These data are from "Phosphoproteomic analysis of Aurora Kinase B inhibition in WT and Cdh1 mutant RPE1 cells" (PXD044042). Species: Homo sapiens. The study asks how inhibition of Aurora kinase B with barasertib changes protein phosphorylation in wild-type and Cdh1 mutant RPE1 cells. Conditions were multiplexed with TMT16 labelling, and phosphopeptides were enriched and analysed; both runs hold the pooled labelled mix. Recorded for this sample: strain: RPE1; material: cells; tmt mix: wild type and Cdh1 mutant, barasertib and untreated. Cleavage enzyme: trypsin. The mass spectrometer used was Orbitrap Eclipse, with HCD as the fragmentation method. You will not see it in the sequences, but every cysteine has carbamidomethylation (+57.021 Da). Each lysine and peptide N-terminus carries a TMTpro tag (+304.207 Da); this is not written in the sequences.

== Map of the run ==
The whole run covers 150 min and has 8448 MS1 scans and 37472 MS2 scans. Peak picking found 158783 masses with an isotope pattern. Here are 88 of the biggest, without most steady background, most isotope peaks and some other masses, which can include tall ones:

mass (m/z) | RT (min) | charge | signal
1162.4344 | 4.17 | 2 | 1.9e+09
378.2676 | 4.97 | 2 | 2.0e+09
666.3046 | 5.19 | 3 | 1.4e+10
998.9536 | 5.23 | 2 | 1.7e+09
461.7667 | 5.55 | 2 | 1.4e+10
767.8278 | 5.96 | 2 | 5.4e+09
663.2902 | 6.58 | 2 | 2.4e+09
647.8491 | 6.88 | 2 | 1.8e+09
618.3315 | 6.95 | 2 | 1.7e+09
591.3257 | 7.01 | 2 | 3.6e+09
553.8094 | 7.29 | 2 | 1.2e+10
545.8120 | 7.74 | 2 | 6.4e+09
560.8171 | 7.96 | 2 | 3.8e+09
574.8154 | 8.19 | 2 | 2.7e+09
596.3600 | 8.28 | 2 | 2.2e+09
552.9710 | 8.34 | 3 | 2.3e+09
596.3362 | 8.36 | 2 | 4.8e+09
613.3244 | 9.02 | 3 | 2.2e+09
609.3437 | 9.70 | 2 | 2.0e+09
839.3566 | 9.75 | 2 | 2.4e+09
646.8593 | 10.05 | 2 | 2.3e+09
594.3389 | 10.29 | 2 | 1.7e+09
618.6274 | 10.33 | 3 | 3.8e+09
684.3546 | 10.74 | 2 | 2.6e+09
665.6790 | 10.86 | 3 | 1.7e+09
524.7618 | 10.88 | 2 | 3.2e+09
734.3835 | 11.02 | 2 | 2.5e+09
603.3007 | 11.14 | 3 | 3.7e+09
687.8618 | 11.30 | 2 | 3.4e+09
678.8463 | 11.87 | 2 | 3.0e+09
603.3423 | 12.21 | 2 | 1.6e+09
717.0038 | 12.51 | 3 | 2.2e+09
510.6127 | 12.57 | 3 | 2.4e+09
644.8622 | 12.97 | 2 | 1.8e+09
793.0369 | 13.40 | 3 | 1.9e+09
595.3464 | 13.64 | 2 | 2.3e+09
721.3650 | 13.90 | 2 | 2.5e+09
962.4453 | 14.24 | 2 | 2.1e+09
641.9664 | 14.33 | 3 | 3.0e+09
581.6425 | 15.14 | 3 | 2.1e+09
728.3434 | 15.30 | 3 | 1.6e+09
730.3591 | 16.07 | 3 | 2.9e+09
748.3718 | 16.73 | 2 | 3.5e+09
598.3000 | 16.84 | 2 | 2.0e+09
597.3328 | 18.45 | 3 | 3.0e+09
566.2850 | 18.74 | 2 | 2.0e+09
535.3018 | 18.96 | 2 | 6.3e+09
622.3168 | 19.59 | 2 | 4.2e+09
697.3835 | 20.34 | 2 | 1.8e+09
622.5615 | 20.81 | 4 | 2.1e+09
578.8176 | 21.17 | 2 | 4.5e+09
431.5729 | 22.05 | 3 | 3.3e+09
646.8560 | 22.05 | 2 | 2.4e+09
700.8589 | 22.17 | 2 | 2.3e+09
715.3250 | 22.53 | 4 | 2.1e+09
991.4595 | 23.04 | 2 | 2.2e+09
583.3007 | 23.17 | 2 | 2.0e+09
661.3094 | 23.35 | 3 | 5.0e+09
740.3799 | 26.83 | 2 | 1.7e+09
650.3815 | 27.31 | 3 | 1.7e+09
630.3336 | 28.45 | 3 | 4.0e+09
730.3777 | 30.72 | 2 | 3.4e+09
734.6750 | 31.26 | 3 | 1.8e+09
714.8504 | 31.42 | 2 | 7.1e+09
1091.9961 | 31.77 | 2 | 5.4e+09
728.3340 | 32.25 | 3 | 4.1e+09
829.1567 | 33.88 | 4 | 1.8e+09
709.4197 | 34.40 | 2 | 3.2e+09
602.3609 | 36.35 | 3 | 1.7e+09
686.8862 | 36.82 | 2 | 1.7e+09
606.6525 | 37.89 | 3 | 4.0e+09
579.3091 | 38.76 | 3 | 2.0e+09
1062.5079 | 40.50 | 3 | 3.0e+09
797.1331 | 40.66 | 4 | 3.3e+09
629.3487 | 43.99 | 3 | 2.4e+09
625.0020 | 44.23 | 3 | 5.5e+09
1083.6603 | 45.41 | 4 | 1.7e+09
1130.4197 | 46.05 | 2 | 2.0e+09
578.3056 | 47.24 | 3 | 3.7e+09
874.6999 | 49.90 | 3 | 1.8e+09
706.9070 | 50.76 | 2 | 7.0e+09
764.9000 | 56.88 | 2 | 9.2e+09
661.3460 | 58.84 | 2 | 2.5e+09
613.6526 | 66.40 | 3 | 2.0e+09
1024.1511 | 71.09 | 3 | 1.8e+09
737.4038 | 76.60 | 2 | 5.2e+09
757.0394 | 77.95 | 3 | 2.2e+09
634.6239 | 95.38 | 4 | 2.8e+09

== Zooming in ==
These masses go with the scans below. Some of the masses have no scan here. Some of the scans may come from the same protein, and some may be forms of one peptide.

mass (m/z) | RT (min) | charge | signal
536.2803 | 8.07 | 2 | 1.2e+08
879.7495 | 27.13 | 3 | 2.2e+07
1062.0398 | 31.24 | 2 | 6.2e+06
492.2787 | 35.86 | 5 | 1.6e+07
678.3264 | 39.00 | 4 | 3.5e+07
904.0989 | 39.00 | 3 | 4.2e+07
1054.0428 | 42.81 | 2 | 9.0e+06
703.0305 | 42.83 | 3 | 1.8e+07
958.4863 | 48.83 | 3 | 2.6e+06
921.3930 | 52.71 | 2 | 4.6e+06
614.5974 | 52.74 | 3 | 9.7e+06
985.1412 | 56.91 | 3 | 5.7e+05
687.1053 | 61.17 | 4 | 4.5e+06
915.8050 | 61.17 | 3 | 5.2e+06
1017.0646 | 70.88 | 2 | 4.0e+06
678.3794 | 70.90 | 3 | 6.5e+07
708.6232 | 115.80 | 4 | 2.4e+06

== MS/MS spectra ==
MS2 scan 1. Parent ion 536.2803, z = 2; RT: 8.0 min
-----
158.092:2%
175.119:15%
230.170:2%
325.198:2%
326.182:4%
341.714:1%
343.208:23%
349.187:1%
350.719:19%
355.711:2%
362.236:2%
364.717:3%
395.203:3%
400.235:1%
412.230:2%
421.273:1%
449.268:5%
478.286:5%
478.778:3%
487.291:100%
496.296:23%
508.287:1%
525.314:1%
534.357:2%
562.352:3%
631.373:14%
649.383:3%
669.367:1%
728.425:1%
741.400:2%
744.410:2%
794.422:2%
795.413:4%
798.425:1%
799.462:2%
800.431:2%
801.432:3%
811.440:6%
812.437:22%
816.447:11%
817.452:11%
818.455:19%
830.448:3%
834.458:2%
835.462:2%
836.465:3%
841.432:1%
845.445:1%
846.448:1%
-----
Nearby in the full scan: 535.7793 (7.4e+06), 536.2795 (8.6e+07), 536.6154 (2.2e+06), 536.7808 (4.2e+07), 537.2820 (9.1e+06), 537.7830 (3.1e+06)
First choice: GSLS(ph)PAR (85%)
Source protein: Zinc finger protein 609 (ZNF609, O15014) (or a close relative)
Annotated peaks: p-98(2+) = 487.291, y3 = 343.208, y1 = 175.119, b4-98 = 631.373, b2 = 449.268, y3-17 = 326.182, b3 = 562.352, b1 = 362.236, b6-98 = 799.462, y1-17 = 158.092, y4-98 = 412.230, y3-18 = 325.198, a3 = 534.357, y5-98 = 525.314, b5-98 = 728.425, a2 = 421.273

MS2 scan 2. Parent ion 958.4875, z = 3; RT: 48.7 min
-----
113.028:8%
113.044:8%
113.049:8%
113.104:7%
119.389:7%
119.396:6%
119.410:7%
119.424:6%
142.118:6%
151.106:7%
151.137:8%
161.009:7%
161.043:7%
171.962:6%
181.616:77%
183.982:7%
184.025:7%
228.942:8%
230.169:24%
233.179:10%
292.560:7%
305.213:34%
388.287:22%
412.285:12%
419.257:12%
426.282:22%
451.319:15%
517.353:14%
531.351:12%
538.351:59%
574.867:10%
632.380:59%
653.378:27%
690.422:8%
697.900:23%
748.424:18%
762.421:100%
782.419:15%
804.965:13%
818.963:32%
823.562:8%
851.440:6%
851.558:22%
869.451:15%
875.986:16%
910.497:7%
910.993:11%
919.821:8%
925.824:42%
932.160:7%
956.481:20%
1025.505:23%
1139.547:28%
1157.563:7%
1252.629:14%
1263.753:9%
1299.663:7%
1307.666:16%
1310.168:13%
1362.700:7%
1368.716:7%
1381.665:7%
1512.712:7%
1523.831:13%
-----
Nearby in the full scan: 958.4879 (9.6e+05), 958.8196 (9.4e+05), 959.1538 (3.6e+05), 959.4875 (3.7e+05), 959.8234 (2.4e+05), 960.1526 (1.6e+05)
First choice: NKPLSDMELNS(ph)SSEDSK (95%)
Source protein: Zinc finger protein 609 (ZNF609, O15014)
Annotated peaks: b8(2+) = 762.421, y2 = 538.351, b6(2+) = 632.380, p-98(3+) = 925.824, cleaved tag = 305.213, b9(2+) = 818.963, y8-98 = 1139.547, y3 = 653.378, y7-98 = 1025.505, b7(2+) = 697.900, b2 = 851.558, b2(2+) = 426.282, y6 = 956.481, b10(2+) = 875.986, y1 = 451.319, y5 = 869.451, y4 = 782.419, y9-98 = 1252.629, b8 = 1523.831, b4(2+) = 531.351, b1 = 419.257, b11-98(2+) isotope = 910.993, b5(2+) = 574.867, b6 = 1263.753, a2 = 823.562, y11-98 = 1512.712, b11-98(2+) = 910.497, y10-98 = 1381.665, y5-18 = 851.440

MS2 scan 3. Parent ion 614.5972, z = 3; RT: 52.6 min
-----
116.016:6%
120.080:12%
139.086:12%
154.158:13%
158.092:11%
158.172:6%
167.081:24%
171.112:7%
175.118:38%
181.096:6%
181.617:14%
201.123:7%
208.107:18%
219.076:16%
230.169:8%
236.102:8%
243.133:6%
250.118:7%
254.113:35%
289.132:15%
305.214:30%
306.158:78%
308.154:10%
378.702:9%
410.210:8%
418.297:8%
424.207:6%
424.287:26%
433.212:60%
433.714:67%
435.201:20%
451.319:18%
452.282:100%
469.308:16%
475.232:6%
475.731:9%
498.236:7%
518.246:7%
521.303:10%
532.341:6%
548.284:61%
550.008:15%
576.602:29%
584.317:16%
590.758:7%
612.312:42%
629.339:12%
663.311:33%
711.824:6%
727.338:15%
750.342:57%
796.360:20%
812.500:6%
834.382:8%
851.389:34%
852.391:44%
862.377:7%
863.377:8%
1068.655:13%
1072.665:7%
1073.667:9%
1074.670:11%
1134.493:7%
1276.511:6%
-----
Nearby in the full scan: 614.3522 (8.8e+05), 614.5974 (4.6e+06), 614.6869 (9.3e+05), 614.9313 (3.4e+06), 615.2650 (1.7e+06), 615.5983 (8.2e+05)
First choice: FCDS(ph)PTSDLEMR (99%)
Source protein: Zinc finger protein 609 (ZNF609, O15014)
Annotated peaks: b1 = 452.282, y2 = 306.158, y4 = 548.284, y6 = 750.342, b2 = 612.312, y1 = 175.118, y7 = 851.389, y5 = 663.311, cleaved tag = 305.214, a1 = 424.287, y3 = 435.201, b4-98 = 796.360, a2 = 584.317, y2-17 = 289.132, b3 = 727.338, imm. F = 120.080, y1-17 = 158.092, internal LE = 243.133

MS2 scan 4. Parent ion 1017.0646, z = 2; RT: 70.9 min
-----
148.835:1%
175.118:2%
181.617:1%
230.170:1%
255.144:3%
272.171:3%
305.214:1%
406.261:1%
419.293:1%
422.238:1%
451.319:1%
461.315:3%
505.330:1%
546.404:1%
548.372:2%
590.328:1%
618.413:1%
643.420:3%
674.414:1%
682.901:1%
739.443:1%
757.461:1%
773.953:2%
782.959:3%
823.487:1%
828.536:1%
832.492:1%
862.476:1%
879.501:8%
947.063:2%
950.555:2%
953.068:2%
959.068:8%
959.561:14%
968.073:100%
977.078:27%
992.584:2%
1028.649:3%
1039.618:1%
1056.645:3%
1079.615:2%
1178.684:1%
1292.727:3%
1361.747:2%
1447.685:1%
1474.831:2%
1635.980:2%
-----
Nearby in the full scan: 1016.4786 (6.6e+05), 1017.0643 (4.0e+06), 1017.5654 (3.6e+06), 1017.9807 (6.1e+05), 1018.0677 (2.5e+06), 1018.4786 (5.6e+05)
First choice: RLS(ph)NVSLPGPGLSVPR (99%)
Source protein: Serine/threonine-protein kinase D3 (PRKD3, O94806)
Annotated peaks: p-98(2+) = 968.073, y9 = 879.501, y2 = 272.171, y2-17 = 255.144, b3-98 = 643.420, b1 = 461.315, b13-98(2+) = 782.959, b7-98 = 1056.645, y13 = 1292.727, y15-98 = 1474.831, y11 = 1079.615, y1 = 175.118, y14-98 = 1361.747, y10 = 992.584, b14-98(2+) = 832.492, internal PGPGL = 422.238, b11-98(2+) = 682.901, b4-98 = 757.461, b12-98(2+) = 739.443, cleaved tag = 305.214, a2 = 546.404, y12 = 1178.684, y9-17 = 862.476

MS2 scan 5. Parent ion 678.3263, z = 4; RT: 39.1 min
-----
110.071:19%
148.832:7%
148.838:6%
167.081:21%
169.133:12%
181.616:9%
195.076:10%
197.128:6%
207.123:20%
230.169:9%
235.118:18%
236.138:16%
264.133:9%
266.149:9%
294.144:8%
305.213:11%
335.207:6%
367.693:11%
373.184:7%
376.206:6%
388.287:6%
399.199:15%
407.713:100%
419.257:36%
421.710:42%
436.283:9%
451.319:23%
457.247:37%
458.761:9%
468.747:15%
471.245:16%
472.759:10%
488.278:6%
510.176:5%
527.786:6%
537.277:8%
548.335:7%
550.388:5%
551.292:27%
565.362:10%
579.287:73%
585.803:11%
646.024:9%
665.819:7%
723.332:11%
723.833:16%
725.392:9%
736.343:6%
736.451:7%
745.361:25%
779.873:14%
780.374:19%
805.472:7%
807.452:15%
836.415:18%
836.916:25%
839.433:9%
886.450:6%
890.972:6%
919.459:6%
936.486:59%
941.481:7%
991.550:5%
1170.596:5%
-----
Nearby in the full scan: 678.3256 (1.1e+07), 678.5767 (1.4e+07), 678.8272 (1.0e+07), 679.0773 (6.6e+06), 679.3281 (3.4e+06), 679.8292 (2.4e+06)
First choice: NCPS(ph)PVLIDCPHPNCNK (99%)
Source protein: Zinc finger protein 609 (ZNF609, O15014)
Annotated peaks: b2 = 579.287, y5 = 936.486, b1 = 419.257, a2 = 551.292, b4-98 = 745.361, y11(2+) isotope = 836.916, y1 = 451.319, internal PH-28 = 207.123, y10(2+) isotope = 780.374, imm. H = 110.071, y11(2+) = 836.415, internal PH = 235.118, y9(2+) isotope = 723.833, y5(2+) = 468.747, y10(2+) = 779.873, internal PV-28 = 169.133, cleaved tag = 305.213, y7(2+) = 585.803, y9(2+) = 723.332, y2 = 565.362, y3 = 725.392, y4 = 839.433, y6(2+) = 537.277, y8(2+) = 665.819, b6-98 = 941.481, y2-17 = 548.335, internal PV = 197.128, y5-17 = 919.459, internal DCPH = 510.176, y7 = 1170.596

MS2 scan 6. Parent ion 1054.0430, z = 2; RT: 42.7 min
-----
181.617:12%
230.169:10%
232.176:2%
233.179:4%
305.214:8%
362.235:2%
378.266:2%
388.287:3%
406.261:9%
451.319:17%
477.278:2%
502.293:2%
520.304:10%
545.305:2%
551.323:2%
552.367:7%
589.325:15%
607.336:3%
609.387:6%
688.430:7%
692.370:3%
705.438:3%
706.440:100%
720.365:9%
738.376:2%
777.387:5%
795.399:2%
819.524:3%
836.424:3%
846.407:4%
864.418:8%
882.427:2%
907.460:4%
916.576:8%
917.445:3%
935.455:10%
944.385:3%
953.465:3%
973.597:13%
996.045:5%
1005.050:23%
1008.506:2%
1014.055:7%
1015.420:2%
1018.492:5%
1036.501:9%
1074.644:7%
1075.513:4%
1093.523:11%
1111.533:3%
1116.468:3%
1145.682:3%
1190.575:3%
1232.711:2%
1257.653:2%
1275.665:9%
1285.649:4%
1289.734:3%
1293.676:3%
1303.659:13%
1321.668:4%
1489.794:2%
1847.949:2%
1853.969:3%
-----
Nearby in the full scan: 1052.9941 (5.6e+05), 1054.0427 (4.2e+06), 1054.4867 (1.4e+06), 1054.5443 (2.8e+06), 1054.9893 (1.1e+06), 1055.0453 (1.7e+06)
First choice: TNS(ph)MGSATGPLPGTK (90%) or TNSMGS(ph)ATGPLPGTK (5%)
Source protein: Zinc finger protein 609 (ZNF609, O15014)
Annotated peaks (top candidate): y4 = 706.440, p-98(2+) = 1005.050, y1 = 451.319, b3-98 = 589.325, b11-98 = 1303.659, y7 = 973.597, b9-98 = 1093.523, b2 = 520.304, b7-98 = 935.455, b8-98 = 1036.501, b4-98 = 720.365, b1 = 406.261, cleaved tag = 305.214, y6 = 916.576, b6-98 = 864.418, y8 = 1074.644, y2 = 552.367, y4-18 = 688.430, y3 = 609.387, b5-98 = 777.387, y9 = 1145.682, b6-18 = 944.385, b10-98 = 1190.575, y11 = 1289.734, y5 = 819.524, b8-18 = 1116.468, b2-18 = 502.293, b7-18 = 1015.420, y13-98 = 1489.794, y10 = 1232.711, a1 = 378.266

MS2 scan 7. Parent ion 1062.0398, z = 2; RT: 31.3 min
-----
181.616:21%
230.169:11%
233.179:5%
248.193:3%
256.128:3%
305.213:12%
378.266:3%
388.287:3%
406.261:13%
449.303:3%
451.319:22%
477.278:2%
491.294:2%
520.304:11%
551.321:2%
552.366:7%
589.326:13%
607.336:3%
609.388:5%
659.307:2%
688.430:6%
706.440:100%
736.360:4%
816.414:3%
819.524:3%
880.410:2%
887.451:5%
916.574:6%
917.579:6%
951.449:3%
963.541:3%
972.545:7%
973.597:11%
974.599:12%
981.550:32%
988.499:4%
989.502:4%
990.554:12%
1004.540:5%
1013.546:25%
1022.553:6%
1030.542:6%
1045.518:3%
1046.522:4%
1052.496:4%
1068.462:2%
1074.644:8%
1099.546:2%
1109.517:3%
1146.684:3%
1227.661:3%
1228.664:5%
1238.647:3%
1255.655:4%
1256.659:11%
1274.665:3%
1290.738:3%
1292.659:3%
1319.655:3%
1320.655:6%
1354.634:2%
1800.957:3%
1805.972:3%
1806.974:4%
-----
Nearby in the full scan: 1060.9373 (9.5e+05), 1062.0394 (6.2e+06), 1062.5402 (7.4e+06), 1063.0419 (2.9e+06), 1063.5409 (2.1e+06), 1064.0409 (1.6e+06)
Against scan 6, this peptide measures about 15.99 Da heavier. Recurring here: scan 6's y1, y2, y3, y4, y5, y6, y7 and y8.
First choice: TNSM(ox)GS(ph)ATGPLPGTK (75%) or TNS(ph)M(ox)GSATGPLPGTK (20%)
Source protein: Zinc finger protein 609 (ZNF609, O15014)
Annotated peaks (top candidate): y4 = 706.440, y1 = 451.319, b1 = 406.261, b3-18 = 589.326, cleaved tag = 305.213, y7 isotope = 974.599, y7 = 973.597, b2 = 520.304, y8 = 1074.644, y2 = 552.366, y6 isotope = 917.579, y4-18 = 688.430, y6 = 916.574, y3 = 609.388, b8-98 = 1052.496, b4-18 = 736.360, b7-98 = 951.449, internal TGP = 256.128, b3 = 607.336, y5 = 819.524, b9-98 = 1109.517, a1 = 378.266, b11-98 = 1319.655, b6-98 = 880.410

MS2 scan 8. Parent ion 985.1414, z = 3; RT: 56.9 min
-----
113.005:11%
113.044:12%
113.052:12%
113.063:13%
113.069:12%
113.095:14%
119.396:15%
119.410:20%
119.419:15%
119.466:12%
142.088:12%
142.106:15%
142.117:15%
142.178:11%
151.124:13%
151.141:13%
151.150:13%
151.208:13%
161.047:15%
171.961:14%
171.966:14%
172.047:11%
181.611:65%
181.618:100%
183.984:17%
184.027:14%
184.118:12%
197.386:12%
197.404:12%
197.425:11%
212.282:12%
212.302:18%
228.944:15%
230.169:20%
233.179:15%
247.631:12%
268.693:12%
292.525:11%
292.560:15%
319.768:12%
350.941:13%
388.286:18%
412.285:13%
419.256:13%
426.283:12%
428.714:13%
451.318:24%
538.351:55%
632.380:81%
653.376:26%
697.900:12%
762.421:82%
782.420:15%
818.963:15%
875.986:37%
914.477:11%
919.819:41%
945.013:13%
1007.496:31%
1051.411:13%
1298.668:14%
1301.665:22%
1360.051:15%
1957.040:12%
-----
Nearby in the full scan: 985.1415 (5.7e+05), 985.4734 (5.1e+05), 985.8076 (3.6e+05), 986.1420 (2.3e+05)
Against scan 2, the neutral mass is about 79.96 Da heavier. The peaks in common include that scan's b7(2+), b8(2+), b9(2+), b10(2+), y1, y2, y3 and y4.
First choice: NKPLSDMELNSS(ph)S(ph)EDSK (60%) or NKPLSDMELNS(ph)SS(ph)EDSK (20%) or NKPLSDMELNS(ph)S(ph)SEDSK (15%)
Source protein: Zinc finger protein 609 (ZNF609, O15014)
Annotated peaks (top candidate): b8(2+) = 762.421, b6(2+) = 632.380, y2 = 538.351, b10(2+) = 875.986, y3 = 653.376, y1 = 451.318, y4 = 782.420, b9(2+) = 818.963, b1 = 419.256, b7(2+) = 697.900, b2(2+) = 426.283

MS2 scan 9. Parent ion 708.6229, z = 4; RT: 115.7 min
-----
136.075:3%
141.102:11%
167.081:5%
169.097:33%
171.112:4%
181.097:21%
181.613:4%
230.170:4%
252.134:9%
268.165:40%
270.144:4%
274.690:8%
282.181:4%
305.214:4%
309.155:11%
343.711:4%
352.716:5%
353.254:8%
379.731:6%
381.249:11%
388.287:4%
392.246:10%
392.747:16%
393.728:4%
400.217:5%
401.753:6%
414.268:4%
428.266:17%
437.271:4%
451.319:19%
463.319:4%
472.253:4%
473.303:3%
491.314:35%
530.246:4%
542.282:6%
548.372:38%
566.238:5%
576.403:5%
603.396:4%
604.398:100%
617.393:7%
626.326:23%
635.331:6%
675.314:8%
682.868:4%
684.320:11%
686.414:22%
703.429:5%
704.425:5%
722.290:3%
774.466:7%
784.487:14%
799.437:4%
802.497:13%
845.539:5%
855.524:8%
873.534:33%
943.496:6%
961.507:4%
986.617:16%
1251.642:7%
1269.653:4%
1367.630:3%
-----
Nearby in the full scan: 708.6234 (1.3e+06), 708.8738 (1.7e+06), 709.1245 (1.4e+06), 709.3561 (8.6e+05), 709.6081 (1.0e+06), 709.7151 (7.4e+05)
First choice: SVLPTAIPAVLPAAS(ph)PCSS(ph)PK (95%)
Source protein: Serine/threonine-protein kinase D3 (PRKD3, O94806)
Annotated peaks: b3 = 604.398, internal PAV = 268.165, y2 = 548.372, b2 = 491.314, internal PA = 169.097, b6 = 873.534, y1 = 451.319, b7 = 986.617, b5-18 = 784.487, b5 = 802.497, internal PA-28 = 141.102, y10-98(2+) = 684.320, internal IPAV = 381.249, b1 = 392.246, internal PTA-18 = 252.134, y2(2+) = 274.690, b6-18 = 855.524, y3-98 = 617.393, a3 = 576.403, y4-98 = 704.425, a6 = 845.539, y4-98(2+) = 352.716, cleaved tag = 305.214, y6-98 = 961.507, y6(2+) = 530.246, a2 = 463.319, internal AV = 171.112, internal AIP = 282.181, internal PTA = 270.144, b2-18 = 473.303, y10-98 = 1367.630

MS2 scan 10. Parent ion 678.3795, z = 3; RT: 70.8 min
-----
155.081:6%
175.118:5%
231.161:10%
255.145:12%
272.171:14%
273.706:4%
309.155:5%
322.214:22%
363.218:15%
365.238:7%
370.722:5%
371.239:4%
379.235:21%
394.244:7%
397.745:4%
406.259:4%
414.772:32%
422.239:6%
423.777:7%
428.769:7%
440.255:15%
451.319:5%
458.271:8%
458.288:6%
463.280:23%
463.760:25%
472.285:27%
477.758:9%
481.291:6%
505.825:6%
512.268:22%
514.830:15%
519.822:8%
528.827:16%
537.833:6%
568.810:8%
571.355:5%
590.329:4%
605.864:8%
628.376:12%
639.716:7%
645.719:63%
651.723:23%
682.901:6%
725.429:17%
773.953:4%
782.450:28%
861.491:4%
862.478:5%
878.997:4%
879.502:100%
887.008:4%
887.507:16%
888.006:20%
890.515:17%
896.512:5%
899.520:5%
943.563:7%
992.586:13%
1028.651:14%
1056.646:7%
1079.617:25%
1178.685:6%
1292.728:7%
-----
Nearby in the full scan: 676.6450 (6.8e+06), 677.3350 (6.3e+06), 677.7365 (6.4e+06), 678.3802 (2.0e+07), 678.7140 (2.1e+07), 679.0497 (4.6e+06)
Same neutral mass as scan 4, in a different charge state and at about the same time. Shared peaks include scan 4's y1, y2, y9, y10, y11, y12 and y13.
First choice: RLS(ph)NVSLPGPGLSVPR (99%)
Source protein: Serine/threonine-protein kinase D3 (PRKD3, O94806)
Annotated peaks: y9 = 879.502, p-98(3+) = 645.719, y8 = 782.450, b6-98(2+) = 472.285, y11 = 1079.617, b6-18(2+) = 512.268, b3-98(2+) = 322.214, b4-98(2+) = 379.235, y7 = 725.429, b7-98(2+) = 528.827, y7(2+) = 363.218, y9(2+) = 440.255, y2 = 272.171, y10 = 992.586, y2-17 = 255.145, y6 = 628.376, b1(2+) = 231.161, b5(2+) = 477.758, b9-98(2+) = 605.864, b7-18(2+) = 568.810, y4 = 458.271, y13 = 1292.728, b7-98 = 1056.646, b5-98(2+) = 428.769, b6-98 = 943.563, internal PGPGL = 422.239, y12 = 1178.685, b11-98(2+) = 682.901, internal PG = 155.081, internal PGPG = 309.155, y9-17 = 862.478, y5 = 571.355, y1 = 175.118, y9-18 = 861.491, y3 = 371.239

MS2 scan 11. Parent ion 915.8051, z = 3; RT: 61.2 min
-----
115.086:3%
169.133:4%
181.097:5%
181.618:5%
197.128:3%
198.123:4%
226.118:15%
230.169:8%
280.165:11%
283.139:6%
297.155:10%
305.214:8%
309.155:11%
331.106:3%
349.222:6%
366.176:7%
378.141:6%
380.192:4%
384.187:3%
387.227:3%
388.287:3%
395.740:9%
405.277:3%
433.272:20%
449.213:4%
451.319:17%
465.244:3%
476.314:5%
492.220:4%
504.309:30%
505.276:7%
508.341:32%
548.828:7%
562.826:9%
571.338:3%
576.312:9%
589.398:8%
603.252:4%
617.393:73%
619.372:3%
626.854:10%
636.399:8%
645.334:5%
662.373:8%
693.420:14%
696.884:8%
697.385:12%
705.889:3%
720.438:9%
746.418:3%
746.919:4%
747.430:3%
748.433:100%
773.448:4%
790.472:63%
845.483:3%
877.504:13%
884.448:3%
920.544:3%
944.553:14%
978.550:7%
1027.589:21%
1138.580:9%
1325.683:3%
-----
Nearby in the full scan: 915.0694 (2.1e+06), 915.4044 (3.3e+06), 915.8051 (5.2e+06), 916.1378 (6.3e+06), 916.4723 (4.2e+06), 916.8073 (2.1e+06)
First choice: QALMPVT(ph)PQASVCTSPGQGK (99%)
Source protein: Serine/threonine-protein kinase D3 (PRKD3, O94806)
Annotated peaks: b4 = 748.433, b3 = 617.393, y5 = 790.472, y2 = 508.341, b2 = 504.309, b7-98 = 1027.589, b1 = 433.272, y1 = 451.319, internal PQ = 226.118, y4 = 693.420, b6 = 944.553, y6 = 877.504, internal PQA = 297.155, y5(2+) = 395.740, a4 = 720.438, y8 = 1138.580, a3 = 589.398, cleaved tag = 305.214, y3 = 636.399, y7 = 978.550, internal PVT(ph) = 378.141, internal PGQ = 283.139, a2 = 476.314, internal PVT(ph)PQ = 603.252, y5-17 = 773.448, internal PQ-28 = 198.123, internal PV-28 = 169.133, a1 = 405.277, internal PV = 197.128, b5 = 845.483, internal PQAS = 384.187, y5-17(2+) = 387.227, y3-17 = 619.372

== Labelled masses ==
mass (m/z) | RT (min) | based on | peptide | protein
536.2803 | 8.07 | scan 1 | GSLS(ph)PAR | ZNF609 (or a close relative)
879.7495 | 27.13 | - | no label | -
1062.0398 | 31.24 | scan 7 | TNSM(ox)GS(ph)ATGPLPGTK (site uncertain) | ZNF609
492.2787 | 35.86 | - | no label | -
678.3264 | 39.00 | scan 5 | NCPS(ph)PVLIDCPHPNCNK | ZNF609
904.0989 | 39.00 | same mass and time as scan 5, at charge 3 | NCPS(ph)PVLIDCPHPNCNK | ZNF609
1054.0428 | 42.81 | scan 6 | TNS(ph)MGSATGPLPGTK (site uncertain) | ZNF609
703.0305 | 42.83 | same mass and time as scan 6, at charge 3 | TNS(ph)MGSATGPLPGTK (site uncertain) | ZNF609
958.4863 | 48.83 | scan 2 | NKPLSDMELNS(ph)SSEDSK | ZNF609
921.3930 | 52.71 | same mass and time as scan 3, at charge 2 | FCDS(ph)PTSDLEMR | ZNF609
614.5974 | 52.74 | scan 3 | FCDS(ph)PTSDLEMR | ZNF609
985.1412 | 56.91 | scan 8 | NKPLSDMELNSS(ph)S(ph)EDSK (site uncertain) | ZNF609
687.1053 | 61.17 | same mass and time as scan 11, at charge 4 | QALMPVT(ph)PQASVCTSPGQGK | PRKD3
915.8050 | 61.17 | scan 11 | QALMPVT(ph)PQASVCTSPGQGK | PRKD3
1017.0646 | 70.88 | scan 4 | RLS(ph)NVSLPGPGLSVPR | PRKD3
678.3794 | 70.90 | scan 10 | RLS(ph)NVSLPGPGLSVPR | PRKD3
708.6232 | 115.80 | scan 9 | SVLPTAIPAVLPAAS(ph)PCSS(ph)PK | PRKD3

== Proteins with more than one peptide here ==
- Scans 1, 2, 3, 5, 6, 7 and 8: 5 peptides of Zinc finger protein 609 (ZNF609, O15014). These scans cover residues 355-366, 442-458, 465-479, 488-504 and 557-563 of its 1411 residues. 1 of the peptides could also come from a close relative.
- Scans 4, 9, 10 and 11: 3 peptides of Serine/threonine-protein kinase D3 (PRKD3, O94806). These scans cover residues 13-33, 211-226 and 529-548 of its 890 residues.